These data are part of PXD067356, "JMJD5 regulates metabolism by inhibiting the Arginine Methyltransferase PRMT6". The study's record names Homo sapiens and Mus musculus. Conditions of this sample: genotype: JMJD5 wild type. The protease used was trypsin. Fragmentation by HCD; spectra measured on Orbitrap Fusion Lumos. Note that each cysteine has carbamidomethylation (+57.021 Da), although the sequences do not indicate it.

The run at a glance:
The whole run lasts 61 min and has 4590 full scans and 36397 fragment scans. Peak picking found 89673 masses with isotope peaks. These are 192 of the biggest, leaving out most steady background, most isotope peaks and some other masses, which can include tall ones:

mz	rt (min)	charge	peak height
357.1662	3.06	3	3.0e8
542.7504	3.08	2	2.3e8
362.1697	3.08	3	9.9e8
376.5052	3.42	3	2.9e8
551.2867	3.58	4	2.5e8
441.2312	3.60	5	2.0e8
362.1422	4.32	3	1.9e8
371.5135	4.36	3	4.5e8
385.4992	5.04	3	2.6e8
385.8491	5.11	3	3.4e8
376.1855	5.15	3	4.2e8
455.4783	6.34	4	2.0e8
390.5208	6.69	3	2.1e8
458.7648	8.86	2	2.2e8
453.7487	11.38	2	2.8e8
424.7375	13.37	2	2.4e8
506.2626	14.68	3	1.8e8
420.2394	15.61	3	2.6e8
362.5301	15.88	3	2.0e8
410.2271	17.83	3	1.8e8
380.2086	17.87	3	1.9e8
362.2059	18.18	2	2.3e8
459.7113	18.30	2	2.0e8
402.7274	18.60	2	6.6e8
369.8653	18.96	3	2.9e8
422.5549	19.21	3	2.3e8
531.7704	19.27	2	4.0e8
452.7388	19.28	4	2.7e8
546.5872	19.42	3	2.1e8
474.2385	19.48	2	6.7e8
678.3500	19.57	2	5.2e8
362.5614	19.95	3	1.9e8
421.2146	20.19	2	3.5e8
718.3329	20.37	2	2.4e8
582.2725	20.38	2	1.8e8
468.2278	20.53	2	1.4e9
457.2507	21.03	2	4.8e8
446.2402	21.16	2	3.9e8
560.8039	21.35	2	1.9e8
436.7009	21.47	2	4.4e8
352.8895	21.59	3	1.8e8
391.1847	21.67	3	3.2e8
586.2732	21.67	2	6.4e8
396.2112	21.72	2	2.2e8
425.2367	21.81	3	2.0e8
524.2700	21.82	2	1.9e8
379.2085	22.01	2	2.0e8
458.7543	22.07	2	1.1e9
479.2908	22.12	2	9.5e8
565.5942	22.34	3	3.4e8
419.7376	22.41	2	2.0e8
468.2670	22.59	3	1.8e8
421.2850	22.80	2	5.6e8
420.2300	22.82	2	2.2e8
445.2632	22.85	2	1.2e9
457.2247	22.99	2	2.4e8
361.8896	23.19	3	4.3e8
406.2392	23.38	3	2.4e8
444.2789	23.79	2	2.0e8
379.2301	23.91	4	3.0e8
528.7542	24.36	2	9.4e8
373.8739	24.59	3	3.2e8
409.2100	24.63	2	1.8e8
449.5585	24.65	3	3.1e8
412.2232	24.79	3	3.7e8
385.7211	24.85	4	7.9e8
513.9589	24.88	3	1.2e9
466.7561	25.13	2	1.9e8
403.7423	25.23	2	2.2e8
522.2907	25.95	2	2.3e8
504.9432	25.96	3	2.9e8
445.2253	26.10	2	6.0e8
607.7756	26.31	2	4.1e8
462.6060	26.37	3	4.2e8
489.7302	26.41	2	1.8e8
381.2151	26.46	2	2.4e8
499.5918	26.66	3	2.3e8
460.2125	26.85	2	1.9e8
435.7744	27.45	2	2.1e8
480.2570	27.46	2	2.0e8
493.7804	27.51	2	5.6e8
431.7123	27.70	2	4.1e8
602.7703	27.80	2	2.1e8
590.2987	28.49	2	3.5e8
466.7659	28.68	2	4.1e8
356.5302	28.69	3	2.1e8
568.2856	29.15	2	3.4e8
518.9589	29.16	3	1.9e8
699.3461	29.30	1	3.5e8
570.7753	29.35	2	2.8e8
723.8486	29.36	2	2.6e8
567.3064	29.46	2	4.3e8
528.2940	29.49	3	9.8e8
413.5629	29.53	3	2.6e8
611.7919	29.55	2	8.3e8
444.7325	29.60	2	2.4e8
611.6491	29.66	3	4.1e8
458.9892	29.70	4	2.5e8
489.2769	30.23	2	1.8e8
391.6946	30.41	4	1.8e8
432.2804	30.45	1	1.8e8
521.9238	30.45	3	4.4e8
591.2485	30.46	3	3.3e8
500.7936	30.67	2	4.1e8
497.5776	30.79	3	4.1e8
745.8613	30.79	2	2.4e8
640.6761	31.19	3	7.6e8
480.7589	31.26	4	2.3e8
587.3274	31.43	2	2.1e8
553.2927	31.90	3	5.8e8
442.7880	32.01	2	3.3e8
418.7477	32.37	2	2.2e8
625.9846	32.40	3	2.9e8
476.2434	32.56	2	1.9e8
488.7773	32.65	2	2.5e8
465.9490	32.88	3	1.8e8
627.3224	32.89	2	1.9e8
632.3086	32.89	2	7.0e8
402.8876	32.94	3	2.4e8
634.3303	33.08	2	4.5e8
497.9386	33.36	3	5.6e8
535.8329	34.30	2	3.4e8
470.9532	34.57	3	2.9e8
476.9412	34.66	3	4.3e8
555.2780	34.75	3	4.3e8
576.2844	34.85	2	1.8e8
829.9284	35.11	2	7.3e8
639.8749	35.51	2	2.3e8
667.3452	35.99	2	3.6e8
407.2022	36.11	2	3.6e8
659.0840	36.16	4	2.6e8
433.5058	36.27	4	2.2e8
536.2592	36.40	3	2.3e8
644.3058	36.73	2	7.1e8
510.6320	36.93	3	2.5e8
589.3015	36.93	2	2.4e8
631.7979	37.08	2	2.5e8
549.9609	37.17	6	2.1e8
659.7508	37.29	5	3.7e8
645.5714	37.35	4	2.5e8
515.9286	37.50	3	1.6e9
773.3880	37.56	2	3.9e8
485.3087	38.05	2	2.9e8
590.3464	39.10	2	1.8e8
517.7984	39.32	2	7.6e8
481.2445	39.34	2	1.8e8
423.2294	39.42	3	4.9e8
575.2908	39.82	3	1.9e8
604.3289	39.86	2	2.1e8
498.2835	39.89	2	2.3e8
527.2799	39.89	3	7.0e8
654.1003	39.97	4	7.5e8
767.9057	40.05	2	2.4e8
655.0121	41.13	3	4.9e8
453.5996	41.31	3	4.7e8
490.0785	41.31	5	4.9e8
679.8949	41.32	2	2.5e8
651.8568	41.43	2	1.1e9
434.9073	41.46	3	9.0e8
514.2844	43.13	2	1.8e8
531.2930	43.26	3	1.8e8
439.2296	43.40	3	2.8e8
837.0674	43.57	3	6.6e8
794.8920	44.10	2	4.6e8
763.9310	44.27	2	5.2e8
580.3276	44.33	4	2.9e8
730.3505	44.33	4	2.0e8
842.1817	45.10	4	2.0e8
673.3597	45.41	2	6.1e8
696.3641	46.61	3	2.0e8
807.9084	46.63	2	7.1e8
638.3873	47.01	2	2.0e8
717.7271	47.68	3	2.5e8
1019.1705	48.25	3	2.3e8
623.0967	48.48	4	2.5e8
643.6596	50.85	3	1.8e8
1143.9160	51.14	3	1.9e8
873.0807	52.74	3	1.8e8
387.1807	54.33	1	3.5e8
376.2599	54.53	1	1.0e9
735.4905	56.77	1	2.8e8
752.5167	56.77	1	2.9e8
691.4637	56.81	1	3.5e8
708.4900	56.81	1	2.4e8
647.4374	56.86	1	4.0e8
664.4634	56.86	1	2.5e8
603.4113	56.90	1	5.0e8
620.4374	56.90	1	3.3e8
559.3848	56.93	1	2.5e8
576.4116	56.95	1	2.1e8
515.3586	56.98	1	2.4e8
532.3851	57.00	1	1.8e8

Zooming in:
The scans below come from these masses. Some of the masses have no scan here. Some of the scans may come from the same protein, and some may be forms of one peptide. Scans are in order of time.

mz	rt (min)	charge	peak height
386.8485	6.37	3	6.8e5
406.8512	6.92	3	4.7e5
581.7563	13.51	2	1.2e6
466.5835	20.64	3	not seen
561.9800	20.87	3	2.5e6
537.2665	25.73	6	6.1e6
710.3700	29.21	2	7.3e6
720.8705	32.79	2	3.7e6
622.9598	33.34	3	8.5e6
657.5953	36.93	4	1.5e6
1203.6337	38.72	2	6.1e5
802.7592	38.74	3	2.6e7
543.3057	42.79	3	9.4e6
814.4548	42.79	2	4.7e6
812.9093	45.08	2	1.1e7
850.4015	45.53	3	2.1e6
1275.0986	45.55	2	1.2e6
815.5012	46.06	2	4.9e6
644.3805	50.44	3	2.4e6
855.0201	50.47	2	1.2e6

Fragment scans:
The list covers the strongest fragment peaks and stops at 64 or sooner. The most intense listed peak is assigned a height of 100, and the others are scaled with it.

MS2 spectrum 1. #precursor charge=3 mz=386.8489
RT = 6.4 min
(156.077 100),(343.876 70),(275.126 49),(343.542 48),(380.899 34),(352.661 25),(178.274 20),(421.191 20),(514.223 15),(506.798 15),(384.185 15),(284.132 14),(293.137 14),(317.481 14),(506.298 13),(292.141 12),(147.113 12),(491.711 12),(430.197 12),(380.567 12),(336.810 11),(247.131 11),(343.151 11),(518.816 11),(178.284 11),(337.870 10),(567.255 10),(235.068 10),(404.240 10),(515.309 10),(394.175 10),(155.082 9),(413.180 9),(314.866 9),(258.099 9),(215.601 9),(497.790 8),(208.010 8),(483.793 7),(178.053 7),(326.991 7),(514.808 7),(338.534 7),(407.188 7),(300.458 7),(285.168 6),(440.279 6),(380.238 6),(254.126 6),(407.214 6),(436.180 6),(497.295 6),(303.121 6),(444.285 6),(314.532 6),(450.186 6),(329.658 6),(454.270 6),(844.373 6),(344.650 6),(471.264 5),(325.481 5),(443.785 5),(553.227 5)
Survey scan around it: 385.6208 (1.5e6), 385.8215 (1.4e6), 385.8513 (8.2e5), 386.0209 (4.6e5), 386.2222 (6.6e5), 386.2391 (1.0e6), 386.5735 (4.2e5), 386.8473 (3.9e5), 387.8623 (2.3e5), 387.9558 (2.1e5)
Peptide candidates: none found

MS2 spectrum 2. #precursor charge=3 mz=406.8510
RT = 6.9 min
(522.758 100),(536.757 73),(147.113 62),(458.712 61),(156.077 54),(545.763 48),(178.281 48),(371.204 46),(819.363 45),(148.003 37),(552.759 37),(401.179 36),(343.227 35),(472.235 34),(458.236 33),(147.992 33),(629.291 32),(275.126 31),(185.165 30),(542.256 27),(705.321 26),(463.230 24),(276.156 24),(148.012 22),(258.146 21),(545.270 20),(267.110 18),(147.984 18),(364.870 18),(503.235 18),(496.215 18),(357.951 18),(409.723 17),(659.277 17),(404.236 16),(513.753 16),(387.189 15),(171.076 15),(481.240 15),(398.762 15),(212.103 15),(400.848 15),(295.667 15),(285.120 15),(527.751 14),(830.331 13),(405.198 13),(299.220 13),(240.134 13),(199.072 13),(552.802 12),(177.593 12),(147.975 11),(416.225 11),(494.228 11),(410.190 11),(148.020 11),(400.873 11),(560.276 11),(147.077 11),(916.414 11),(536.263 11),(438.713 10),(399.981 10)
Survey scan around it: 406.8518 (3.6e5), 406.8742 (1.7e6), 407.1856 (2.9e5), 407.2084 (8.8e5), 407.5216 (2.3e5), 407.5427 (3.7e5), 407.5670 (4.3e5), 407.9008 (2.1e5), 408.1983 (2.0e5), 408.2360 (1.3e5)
Peptide candidates: {"QSSPNYHEEK": "99%"}
Protein: RNA polymerase II elongation factor ELL2 (ELL2, O00472)
Peak annotations:
- 147.113: y1
- 199.072: b2-17
- 258.146: y2-18
- 276.156: y2
- 285.120: b3-18
- 387.189: y3-18
- 400.848: precursor-18^3+
- 401.179: precursor-17^3+
- 405.198: y3
- 410.190: y6^2+
- 458.712: y7^2+
- 496.215: b5-18
- 542.256: y4
- 659.277: b6-18
- 705.321: y5
- 819.363: y6
- 916.414: y7

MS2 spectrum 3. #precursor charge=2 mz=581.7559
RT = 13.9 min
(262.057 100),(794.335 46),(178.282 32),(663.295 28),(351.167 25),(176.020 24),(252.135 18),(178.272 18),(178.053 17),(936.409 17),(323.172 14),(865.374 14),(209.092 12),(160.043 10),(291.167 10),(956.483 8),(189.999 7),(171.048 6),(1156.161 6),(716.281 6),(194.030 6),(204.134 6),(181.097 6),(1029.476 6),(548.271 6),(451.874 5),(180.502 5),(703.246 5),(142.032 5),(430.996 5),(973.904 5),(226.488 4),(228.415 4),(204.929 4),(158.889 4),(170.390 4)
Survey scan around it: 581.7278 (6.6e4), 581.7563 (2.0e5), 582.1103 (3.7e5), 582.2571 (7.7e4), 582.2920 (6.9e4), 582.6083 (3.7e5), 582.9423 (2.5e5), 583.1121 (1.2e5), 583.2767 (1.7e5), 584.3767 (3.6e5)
Peptide candidates: {"EPAAMDQESGK": "99%"}
Protein: E3 ubiquitin-protein ligase Praja-2 (PJA2, O43164)
Peak annotations:
- 204.134: y2
- 209.092: b2-18
- 291.167: y3
- 351.167: b4-18
- 548.271: y5
- 663.295: y6
- 794.335: y7
- 865.374: y8
- 936.409: y9

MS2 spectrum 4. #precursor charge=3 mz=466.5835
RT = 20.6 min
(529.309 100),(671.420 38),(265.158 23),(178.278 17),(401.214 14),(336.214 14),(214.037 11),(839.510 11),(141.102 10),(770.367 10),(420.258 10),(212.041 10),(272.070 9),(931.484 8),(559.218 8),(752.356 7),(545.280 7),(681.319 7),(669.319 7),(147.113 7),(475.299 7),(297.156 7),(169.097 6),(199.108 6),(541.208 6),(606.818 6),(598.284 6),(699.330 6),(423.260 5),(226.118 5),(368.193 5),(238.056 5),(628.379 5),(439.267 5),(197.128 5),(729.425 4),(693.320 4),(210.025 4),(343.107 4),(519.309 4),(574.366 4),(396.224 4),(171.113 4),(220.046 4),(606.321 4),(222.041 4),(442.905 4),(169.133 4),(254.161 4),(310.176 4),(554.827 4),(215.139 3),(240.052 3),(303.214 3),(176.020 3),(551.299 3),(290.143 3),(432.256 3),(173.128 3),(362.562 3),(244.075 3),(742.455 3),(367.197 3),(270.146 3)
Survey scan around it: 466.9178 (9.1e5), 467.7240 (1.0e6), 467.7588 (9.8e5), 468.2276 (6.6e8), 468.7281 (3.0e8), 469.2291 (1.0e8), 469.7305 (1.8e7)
Peptide candidates: {"APQAVSDTVPERK": "99%"}
Protein: RNA polymerase II elongation factor ELL2 (ELL2, O00472)
Peak annotations:
- 141.102: a2
- 147.113: y1
- 169.097: b2
- 169.133: int(VP-28)
- 171.113: int(AV)
- 197.128: int(VP)
- 226.118: int(PQ)
- 265.158: y4^2+
- 297.156: b3
- 303.214: y2
- 368.193: b4
- 396.224: int(PQAV)
- 432.256: y3
- 442.905: y12^3+
- 529.309: y4
- 551.299: y10^2+
- 598.284: int(PQAVSD)
- 606.321: y11-18^2+
- 606.818: y11-17^2+
- 628.379: y5
- 669.319: b7
- 729.425: y6
- 752.356: b8-18
- 770.367: b8
- 931.484: y8

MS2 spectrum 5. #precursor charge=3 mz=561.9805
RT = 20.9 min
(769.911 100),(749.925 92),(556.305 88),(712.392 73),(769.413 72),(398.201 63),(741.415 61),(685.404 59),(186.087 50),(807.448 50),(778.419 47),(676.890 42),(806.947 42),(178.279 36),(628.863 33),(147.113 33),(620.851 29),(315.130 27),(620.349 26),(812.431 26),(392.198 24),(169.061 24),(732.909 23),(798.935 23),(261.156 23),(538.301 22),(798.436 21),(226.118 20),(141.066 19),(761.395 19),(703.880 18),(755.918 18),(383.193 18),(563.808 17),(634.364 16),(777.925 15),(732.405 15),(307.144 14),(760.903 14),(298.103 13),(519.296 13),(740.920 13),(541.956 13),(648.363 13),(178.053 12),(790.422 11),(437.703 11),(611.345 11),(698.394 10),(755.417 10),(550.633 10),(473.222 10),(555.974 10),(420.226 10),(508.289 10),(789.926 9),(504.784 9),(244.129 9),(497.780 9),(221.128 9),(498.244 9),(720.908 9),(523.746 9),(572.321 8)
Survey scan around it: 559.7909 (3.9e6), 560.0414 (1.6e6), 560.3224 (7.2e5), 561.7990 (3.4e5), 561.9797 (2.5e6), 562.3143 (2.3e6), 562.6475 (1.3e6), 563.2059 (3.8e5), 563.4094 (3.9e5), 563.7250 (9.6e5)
Peptide candidates: {"ANELLQRSRQVQNK": "99%"}
Protein: Nuclear pore complex protein Nup155 (NUP155, O75694)
Peak annotations:
- 147.113: y1
- 169.061: b2-17
- 186.087: b2
- 244.129: y2-17
- 261.156: y2
- 298.103: b3-17
- 315.130: b3
- 508.289: y8^2+
- 538.301: y13^3+
- 555.974: precursor-18^3+
- 556.305: precursor-17^3+
- 563.808: y9-17^2+
- 572.321: y9^2+
- 620.349: y10-17^2+
- 620.851: y10-17^2+ iso1
- 628.863: y10^2+
- 648.363: b11^2+
- 676.890: y11-17^2+
- 685.404: y11^2+
- 703.880: b12-17^2+
- 712.392: b12^2+
- 740.920: y12-18^2+
- 741.415: y12-17^2+
- 749.925: y12^2+
- 755.417: y6-17
- 760.903: b13-17^2+
- 769.413: b13^2+
- 769.911: b13^2+ iso1
- 798.436: y13-17^2+
- 798.935: y13-17^2+ iso1
- 806.947: y13^2+
- 807.448: b7-18

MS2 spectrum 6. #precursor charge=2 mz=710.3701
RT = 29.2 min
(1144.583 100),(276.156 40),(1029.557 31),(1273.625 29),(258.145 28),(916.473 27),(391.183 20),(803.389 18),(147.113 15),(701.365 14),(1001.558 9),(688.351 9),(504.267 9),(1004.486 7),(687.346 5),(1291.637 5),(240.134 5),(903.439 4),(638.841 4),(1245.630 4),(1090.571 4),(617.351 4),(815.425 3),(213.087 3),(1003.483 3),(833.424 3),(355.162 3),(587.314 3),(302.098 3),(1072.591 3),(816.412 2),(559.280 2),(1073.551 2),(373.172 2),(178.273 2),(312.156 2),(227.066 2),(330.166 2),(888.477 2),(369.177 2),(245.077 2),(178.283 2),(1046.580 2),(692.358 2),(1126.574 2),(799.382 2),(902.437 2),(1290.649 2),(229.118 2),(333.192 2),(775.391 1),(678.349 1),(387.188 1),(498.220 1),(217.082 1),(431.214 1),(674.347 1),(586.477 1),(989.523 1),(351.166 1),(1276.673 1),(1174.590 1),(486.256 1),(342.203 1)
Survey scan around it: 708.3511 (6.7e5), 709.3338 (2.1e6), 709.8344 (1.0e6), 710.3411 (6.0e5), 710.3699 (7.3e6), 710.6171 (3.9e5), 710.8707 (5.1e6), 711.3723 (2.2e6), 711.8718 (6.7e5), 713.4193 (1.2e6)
Peptide candidates: {"(ac)-TSVTRSEIIDEK": "99%"}
Protein: Kinetochore-associated protein DSN1 homolog (DSN1, Q9H410)
Peak annotations:
- 147.113: y1
- 213.087: b2-18
- 217.082: int(SE)
- 229.118: int(ID)
- 258.145: y2-18
- 276.156: y2
- 312.156: b3-18
- 330.166: b3
- 342.203: int(IID)
- 373.172: y3-18
- 391.183: y3
- 431.214: b4
- 486.256: y4-18
- 504.267: y4
- 587.314: b5
- 617.351: y5
- 638.841: y11^2+
- 674.347: b6
- 701.365: precursor-18^2+
- 775.391: a7
- 803.389: b7
- 833.424: y7
- 888.477: a8
- 916.473: b8
- 989.523: y8
- 1001.558: a9
- 1029.557: b9
- 1073.551: y9-17
- 1090.571: y9
- 1126.574: b10-18
- 1144.583: b10
- 1245.630: a11
- 1273.625: b11
- 1276.673: y11
Further peaks fit a co-eluting peptide: EDGLTSQPEQWK (2+), giving b2 245.077, b3 302.098, y2 333.192, y5 687.346, y7 902.437, y8 1003.483

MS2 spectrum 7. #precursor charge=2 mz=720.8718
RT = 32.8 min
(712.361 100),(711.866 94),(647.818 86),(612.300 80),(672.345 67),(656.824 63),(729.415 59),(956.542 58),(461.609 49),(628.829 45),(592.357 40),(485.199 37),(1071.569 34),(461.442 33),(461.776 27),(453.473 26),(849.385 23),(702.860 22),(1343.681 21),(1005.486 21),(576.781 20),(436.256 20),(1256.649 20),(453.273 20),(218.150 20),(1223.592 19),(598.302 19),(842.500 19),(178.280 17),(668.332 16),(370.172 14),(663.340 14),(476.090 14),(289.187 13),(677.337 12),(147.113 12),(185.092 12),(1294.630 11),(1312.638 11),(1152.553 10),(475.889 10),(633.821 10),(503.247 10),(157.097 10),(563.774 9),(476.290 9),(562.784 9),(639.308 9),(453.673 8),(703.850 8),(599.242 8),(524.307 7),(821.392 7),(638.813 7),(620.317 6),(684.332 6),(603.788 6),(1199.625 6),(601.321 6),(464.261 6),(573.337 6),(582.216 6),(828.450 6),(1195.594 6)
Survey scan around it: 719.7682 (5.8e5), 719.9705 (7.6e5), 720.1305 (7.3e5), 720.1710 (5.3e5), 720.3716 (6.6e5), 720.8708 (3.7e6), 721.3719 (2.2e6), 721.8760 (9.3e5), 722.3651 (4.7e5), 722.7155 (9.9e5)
Peptide candidates: {"PSGQDNIHRFAAK": "99%"}
Protein: AP-3 complex subunit beta-1 (AP3B1, O00203)
Peak annotations:
- 147.113: y1
- 157.097: a2
- 185.092: b2
- 218.150: y2
- 289.187: y3
- 370.172: b4
- 436.256: y4
- 485.199: b5
- 503.247: b9^2+
- 576.781: b10^2+
- 582.216: b6-17
- 592.357: y5
- 599.242: b6
- 603.788: b11-17^2+
- 612.300: b11^2+
- 620.317: y11-17^2+
- 628.829: y11^2+
- 638.813: b12-18^2+
- 639.308: b12-17^2+
- 647.818: b12^2+
- 663.340: y12-18^2+
- 672.345: y12^2+
- 711.866: precursor-18^2+
- 712.361: precursor-17^2+
- 729.415: y6
- 821.392: a8
- 842.500: y7
- 849.385: b8
- 956.542: y8
- 1005.486: b9
- 1071.569: y9
- 1152.553: b10
- 1195.594: a11
- 1199.625: y10
- 1223.592: b11
- 1256.649: y11
- 1294.630: b12
- 1343.681: y12

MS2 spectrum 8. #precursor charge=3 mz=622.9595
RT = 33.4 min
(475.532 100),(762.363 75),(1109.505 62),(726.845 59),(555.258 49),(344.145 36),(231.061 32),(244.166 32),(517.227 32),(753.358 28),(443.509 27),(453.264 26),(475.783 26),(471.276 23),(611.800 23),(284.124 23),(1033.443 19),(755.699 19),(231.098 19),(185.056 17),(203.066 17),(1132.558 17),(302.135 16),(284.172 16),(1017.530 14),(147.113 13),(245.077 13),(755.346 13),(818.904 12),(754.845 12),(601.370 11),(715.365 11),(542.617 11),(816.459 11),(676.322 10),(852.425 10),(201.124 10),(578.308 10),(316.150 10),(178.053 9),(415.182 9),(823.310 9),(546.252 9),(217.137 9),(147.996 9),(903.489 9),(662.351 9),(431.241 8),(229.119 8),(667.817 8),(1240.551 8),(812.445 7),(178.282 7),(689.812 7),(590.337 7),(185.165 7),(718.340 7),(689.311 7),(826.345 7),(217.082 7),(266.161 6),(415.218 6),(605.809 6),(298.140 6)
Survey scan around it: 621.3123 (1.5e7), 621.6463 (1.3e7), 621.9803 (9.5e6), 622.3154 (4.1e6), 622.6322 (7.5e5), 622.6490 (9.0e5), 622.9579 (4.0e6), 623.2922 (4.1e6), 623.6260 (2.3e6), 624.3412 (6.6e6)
Peptide candidates: {"DDIATELPCHHFFHK": "99%"}
Protein: E3 ubiquitin-protein ligase Praja-2 (PJA2, O43164)
Peak annotations:
- 147.113: y1
- 201.124: int(DI-28)
- 203.066: a2
- 229.119: int(DI)
- 231.061: b2
- 231.098: int(TE)
- 266.161: y2-18
- 284.124: int(ATE-18)
- 284.172: y2
- 302.135: int(ATE)
- 316.150: a3
- 344.145: b3
- 415.182: b4
- 415.218: int(IATE)
- 431.241: y3
- 555.258: y8^2+
- 578.308: y4
- 611.800: y9^2+
- 676.322: y10^2+
- 715.365: y5
- 726.845: y11^2+
- 753.358: y12-18^2+
- 762.363: y12^2+
- 818.904: y13^2+
- 826.345: int(PCHHFF)
- 852.425: y6
- 1109.505: y8

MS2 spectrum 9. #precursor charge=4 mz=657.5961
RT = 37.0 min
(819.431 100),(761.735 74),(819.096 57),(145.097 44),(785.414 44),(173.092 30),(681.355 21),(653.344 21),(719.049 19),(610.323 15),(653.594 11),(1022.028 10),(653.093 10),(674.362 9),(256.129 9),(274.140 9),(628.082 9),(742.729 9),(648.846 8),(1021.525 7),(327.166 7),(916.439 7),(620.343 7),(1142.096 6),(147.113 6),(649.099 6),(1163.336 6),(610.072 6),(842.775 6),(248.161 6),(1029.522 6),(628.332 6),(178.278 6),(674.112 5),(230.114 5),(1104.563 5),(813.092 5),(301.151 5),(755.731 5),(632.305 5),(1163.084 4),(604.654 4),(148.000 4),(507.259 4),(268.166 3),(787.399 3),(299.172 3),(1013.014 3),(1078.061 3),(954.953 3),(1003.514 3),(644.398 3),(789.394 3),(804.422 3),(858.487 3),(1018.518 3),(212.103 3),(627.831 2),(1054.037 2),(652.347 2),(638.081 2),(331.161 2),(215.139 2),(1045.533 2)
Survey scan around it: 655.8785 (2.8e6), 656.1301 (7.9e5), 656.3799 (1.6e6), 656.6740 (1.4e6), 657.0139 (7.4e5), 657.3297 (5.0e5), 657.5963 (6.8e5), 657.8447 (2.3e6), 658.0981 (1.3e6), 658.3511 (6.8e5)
Peptide candidates: {"TATAGAISELTESRLRSGTGAFTTTK": "90%"}
Protein: Cytospin-B (SPECC1, Q5M775)
Peak annotations:
- 145.097: a2
- 147.113: y1
- 173.092: b2
- 212.103: int(TAG-18)
- 215.139: int(LT)
- 230.114: int(TAG)
- 248.161: y2
- 256.129: b3-18
- 274.140: b3
- 301.151: int(ATAG)
- 327.166: b4-18
- 620.343: y12^2+
- 652.347: y18^3+
- 653.093: precursor-18^4+
- 653.344: precursor-17^4+
- 653.594: precursor-17^4+ iso1
- 681.355: y19^3+
- 719.049: y20^3+
- 742.729: y21^3+
- 761.735: y22^3+
- 785.414: y23^3+
- 819.096: y24^3+
- 819.431: y24^3+ iso1
- 842.775: y25^3+
- 1013.014: y19-17^2+
- 1021.525: y19^2+
- 1022.028: y19^2+ iso1
- 1078.061: y20^2+
- 1142.096: y22^2+

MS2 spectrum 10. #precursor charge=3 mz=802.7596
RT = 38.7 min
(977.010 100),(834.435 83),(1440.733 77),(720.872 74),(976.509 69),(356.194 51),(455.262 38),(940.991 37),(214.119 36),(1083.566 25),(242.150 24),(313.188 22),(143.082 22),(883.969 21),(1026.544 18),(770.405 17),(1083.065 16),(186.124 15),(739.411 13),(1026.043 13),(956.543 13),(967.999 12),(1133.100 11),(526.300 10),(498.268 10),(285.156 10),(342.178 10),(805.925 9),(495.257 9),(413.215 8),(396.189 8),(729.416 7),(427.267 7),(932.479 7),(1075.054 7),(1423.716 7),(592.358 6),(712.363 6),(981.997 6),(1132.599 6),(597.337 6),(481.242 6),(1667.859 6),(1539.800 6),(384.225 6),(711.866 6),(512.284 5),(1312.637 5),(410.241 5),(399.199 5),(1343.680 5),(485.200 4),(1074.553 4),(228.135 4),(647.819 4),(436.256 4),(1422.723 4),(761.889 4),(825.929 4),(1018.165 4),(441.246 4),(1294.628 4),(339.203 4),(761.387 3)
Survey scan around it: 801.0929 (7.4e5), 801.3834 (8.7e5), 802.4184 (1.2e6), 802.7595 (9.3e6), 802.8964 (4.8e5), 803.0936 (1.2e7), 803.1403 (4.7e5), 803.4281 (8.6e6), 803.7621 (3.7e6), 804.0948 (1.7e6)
Compared with scan 7, this peptide measures about 965.53 Da heavier. The peaks in common include that scan's y4, y5, y6, y8 and y12.
Peptide candidates: {"(carb)-VVNVANVGAVPSGQDNIHRFAAK": "90%"}
Protein: AP-3 complex subunit beta-1 (AP3B1, O00203)
Peak annotations:
- 143.082: b1
- 186.124: int(VN-28)
- 214.119: int(VN)
- 228.135: int(NI)
- 242.150: b2
- 285.156: int(NVA)
- 313.188: int(VNV)
- 342.178: int(ANVG)
- 356.194: b3
- 384.225: int(VNVA)
- 399.199: int(NVAN)
- 427.267: a4
- 436.256: y4
- 455.262: b4
- 485.200: int(PSGQD)
- 526.300: b5
- 592.358: y5
- 711.866: y13-18^2+
- 712.363: y13-17^2+
- 720.872: y13^2+
- 729.416: y6
- 739.411: b7
- 761.889: y14-17^2+
- 770.405: y14^2+
- 805.925: y15^2+
- 825.929: y16-17^2+
- 834.435: y16^2+
- 883.969: y17^2+
- 932.479: y18-17^2+
- 940.991: y18^2+
- 956.543: y8
- 967.999: y19-17^2+
- 976.509: y19^2+
- 977.010: b19-18^2+
- 1026.043: y20^2+
- 1026.544: y20^2+ iso1
- 1074.553: y21-17^2+
- 1075.054: y21-17^2+ iso1
- 1083.065: y21^2+
- 1083.566: y21^2+ iso1
- 1132.599: y22^2+
- 1133.100: y22^2+ iso1
- 1343.680: y12
- 1422.723: y13-18
- 1423.716: y13-17
- 1440.733: y13
- 1539.800: y14
- 1667.859: y16

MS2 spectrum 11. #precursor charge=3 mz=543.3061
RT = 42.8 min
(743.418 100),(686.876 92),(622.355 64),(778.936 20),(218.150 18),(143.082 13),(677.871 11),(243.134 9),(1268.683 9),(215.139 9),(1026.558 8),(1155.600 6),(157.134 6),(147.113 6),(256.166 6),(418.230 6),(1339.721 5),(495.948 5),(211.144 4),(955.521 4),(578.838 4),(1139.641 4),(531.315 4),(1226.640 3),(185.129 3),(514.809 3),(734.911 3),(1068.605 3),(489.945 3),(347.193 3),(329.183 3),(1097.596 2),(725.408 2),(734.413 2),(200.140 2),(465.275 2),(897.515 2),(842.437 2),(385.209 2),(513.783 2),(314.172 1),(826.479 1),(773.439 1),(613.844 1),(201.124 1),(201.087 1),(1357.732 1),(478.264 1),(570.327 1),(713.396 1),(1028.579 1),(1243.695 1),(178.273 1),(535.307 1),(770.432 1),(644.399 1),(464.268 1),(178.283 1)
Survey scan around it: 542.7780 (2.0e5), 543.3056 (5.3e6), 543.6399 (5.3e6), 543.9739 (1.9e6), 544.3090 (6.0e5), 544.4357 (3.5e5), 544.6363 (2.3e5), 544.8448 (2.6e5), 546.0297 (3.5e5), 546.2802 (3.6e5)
Peptide candidates: {"AALESQVRELLAEAK": "99%"}
Protein: Cytospin-B (SPECC1, Q5M775)
Peak annotations:
- 143.082: b2
- 147.113: y1
- 157.134: int(AL-28)
- 185.129: int(AL)
- 200.140: y2-18
- 201.087: int(AE)
- 201.124: y2-17
- 215.139: int(LE-28)
- 218.150: y2
- 243.134: int(LE)
- 256.166: b3
- 314.172: int(ALE)
- 329.183: y3-18
- 347.193: y3
- 385.209: b4
- 418.230: y4
- 465.275: y8^2+
- 495.948: y13^3+
- 514.809: y9^2+
- 531.315: y5
- 570.327: y10-17^2+
- 578.838: y10^2+
- 613.844: y11-17^2+
- 622.355: y11^2+
- 644.399: y6
- 677.871: y12-18^2+
- 686.876: y12^2+
- 734.413: y13-18^2+
- 734.911: y13-17^2+
- 743.418: y13^2+
- 773.439: y7
- 778.936: y14^2+
- 1097.596: b10
- 1139.641: y10-17
- 1243.695: y11

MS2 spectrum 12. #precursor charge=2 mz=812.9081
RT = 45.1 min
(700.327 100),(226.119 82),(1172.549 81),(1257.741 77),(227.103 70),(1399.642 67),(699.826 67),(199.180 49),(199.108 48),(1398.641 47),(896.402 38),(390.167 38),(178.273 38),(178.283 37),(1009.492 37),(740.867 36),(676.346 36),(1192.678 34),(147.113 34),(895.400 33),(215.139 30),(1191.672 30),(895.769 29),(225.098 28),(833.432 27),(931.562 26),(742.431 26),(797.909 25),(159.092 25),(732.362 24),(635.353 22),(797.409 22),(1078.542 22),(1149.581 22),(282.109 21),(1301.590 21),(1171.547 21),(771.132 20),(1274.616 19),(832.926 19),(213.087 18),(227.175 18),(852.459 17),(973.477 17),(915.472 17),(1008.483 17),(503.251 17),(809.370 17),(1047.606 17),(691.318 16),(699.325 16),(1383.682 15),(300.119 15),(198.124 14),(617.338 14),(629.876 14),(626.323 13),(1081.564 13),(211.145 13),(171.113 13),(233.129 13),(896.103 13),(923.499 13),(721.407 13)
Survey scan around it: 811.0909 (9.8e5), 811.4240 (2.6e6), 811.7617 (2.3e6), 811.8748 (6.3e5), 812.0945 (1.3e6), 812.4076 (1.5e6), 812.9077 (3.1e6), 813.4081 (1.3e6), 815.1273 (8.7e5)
Peptide candidates: unassigned

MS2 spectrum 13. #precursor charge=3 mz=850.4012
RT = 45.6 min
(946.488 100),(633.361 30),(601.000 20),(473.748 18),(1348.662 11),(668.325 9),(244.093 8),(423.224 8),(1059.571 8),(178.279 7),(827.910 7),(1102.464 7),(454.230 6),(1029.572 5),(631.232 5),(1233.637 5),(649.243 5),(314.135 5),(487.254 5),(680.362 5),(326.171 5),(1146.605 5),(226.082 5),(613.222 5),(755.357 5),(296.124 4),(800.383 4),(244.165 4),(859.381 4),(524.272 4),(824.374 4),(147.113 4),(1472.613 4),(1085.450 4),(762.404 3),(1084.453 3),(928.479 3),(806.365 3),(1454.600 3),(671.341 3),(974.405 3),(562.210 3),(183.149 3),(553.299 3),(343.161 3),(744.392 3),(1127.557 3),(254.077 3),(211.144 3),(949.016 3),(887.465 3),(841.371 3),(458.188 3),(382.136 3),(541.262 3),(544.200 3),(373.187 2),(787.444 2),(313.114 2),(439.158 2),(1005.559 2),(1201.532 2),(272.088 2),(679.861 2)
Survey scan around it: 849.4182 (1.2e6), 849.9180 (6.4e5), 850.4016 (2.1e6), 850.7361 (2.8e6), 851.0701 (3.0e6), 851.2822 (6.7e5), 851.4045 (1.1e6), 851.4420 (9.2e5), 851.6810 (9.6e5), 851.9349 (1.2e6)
Peptide candidates: {"ENSSGSSPLDQVDSSLPSEPIFEK": "99%"}
Protein: E3 ubiquitin-protein ligase Praja-2 (PJA2, O43164)
Peak annotations:
- 147.113: y1
- 183.149: int(PL-28)
- 211.144: int(PL)
- 226.082: b2-18
- 244.093: b2
- 296.124: int(PSE-18)
- 313.114: b3-18
- 314.135: int(PSE)
- 326.171: int(PLD)
- 343.161: int(DQV)
- 423.224: y3
- 454.230: int(PLDQ)
- 458.188: int(DQVD)
- 473.748: y8^2+
- 487.254: int(EPIF)
- 524.272: int(PSEPI)
- 544.200: b6-18
- 553.299: int(PLDQV)
- 562.210: b6
- 631.232: b7-18
- 633.361: y5
- 649.243: b7
- 668.325: int(PLDQVD)
- 671.341: int(PSEPIF)
- 744.392: y6-18
- 762.404: y6
- 841.371: b9-18
- 859.381: b9
- 928.479: y8-18
- 946.488: y8
- 974.405: b10
- 1059.571: y9
- 1084.453: b11-18
- 1085.450: b11-18 iso1
- 1102.464: b11
- 1146.605: y10
- 1201.532: b12
- 1233.637: y11
- 1348.662: y12
- 1472.613: b15-18

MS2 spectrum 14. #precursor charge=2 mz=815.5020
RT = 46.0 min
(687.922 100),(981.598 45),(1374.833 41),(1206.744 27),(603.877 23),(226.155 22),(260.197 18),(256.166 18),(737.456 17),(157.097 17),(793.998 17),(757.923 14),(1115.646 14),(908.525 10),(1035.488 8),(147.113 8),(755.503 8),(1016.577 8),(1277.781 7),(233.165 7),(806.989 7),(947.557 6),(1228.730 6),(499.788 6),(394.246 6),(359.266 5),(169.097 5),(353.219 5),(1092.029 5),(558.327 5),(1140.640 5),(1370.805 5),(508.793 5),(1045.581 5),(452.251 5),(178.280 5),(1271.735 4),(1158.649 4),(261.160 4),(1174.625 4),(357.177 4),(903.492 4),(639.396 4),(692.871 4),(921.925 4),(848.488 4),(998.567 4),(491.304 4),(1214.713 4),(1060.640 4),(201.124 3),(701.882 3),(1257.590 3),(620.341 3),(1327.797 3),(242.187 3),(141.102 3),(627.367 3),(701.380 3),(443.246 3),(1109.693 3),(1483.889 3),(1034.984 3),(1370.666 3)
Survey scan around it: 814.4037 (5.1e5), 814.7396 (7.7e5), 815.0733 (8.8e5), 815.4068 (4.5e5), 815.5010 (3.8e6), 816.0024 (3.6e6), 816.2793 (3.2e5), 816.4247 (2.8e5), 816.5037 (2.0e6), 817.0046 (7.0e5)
Peptide candidates: none found

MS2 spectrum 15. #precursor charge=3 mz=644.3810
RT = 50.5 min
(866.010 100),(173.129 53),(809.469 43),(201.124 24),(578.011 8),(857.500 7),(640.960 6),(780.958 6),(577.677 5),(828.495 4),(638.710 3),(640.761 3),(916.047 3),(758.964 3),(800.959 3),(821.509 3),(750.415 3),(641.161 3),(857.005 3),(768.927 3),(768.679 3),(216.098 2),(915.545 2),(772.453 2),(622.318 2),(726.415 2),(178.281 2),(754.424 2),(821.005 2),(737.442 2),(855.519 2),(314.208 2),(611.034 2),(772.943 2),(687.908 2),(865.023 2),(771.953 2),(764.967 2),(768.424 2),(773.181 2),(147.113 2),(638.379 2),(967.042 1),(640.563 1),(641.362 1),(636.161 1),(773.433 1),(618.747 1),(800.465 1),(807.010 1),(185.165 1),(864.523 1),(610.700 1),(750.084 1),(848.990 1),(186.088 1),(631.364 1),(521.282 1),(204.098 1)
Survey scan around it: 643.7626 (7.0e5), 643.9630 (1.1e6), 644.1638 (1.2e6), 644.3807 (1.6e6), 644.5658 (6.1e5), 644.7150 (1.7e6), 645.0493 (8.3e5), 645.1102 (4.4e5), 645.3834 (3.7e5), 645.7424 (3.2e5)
Peptide candidates: no peptide assigned

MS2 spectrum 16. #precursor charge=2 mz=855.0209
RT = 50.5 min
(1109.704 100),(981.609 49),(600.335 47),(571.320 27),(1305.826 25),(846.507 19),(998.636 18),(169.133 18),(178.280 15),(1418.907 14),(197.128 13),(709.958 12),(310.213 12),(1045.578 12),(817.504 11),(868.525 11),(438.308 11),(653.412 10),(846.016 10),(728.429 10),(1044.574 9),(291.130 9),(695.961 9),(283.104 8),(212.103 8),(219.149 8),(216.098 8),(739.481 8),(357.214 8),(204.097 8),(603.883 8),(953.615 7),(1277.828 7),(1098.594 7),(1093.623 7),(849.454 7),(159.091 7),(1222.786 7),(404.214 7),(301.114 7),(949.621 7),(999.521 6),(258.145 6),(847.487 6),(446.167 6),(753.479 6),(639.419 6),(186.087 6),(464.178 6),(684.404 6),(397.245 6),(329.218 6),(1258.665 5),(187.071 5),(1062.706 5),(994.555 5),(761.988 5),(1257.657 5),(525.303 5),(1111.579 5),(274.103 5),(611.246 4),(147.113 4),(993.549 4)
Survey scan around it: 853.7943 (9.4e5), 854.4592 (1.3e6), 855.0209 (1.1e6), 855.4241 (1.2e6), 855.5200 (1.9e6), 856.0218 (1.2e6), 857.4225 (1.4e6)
Peptide candidates: {"IGSVLLRELKPVLSQG": "99%"}
Protein: AP-3 complex subunit beta-1 (AP3B1, O00203)
Peak annotations:
- 169.133: int(PV-28)
- 186.087: y2-18
- 187.071: y2-17
- 197.128: int(PV)
- 204.097: y2
- 216.098: int(SQ)
- 258.145: b3
- 274.103: y3-17
- 291.130: y3
- 310.213: int(PVL)
- 329.218: a4
- 357.214: b4
- 397.245: int(PVLS)
- 404.214: y4
- 438.308: int(LKPV)
- 525.303: int(PVLSQ)
- 600.335: y6
- 603.883: b11^2+
- 653.412: b12^2+
- 709.958: b13^2+
- 728.429: y7
- 739.481: b7
- 753.479: b14^2+
- 817.504: b15^2+
- 846.016: precursor-18^2+
- 846.507: precursor-17^2+
- 868.525: b8
- 953.615: a9
- 981.609: b9
- 1109.704: b10
- 1277.828: a12
- 1305.826: b12
- 1418.907: b13

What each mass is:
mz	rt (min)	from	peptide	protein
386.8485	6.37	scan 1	not assigned	-
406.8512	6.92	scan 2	QSSPNYHEEK	ELL2
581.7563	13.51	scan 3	EPAAMDQESGK	PJA2
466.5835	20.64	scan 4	APQAVSDTVPERK	ELL2
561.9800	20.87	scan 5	ANELLQRSRQVQNK	NUP155
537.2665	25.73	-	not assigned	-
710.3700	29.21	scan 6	(ac)-TSVTRSEIIDEK	DSN1
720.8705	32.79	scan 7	PSGQDNIHRFAAK	AP3B1
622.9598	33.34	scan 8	DDIATELPCHHFFHK	PJA2
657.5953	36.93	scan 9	TATAGAISELTESRLRSGTGAFTTTK	SPECC1
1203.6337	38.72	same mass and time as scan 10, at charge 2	(carb)-VVNVANVGAVPSGQDNIHRFAAK	AP3B1
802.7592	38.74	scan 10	(carb)-VVNVANVGAVPSGQDNIHRFAAK	AP3B1
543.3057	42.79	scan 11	AALESQVRELLAEAK	SPECC1
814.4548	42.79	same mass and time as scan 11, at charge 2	AALESQVRELLAEAK	SPECC1
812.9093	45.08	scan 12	not assigned	-
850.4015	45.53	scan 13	ENSSGSSPLDQVDSSLPSEPIFEK	PJA2
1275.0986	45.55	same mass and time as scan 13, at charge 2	ENSSGSSPLDQVDSSLPSEPIFEK	PJA2
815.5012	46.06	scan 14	not assigned	-
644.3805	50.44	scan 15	not assigned	-
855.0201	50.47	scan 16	IGSVLLRELKPVLSQG	AP3B1

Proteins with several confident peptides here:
- Scans 2 and 4: 2 peptides of RNA polymerase II elongation factor ELL2 (ELL2, O00472). These scans cover residues 169-181 and 602-611 of its 640 residues.
- Scans 3, 8 and 13: 3 peptides of E3 ubiquitin-protein ligase Praja-2 (PJA2, O43164). These scans cover residues 8-18, 74-97 and 644-658 of its 708 residues.
- Scans 7, 10 and 16: 3 peptides of AP-3 complex subunit beta-1 (AP3B1, O00203). These scans cover residues 1026-1048 and 1079-1094 of its 1094 residues.
- Scans 9 and 11: 2 peptides of Cytospin-B (SPECC1, Q5M775). These scans cover residues 76-101 and 164-178 of its 1068 residues.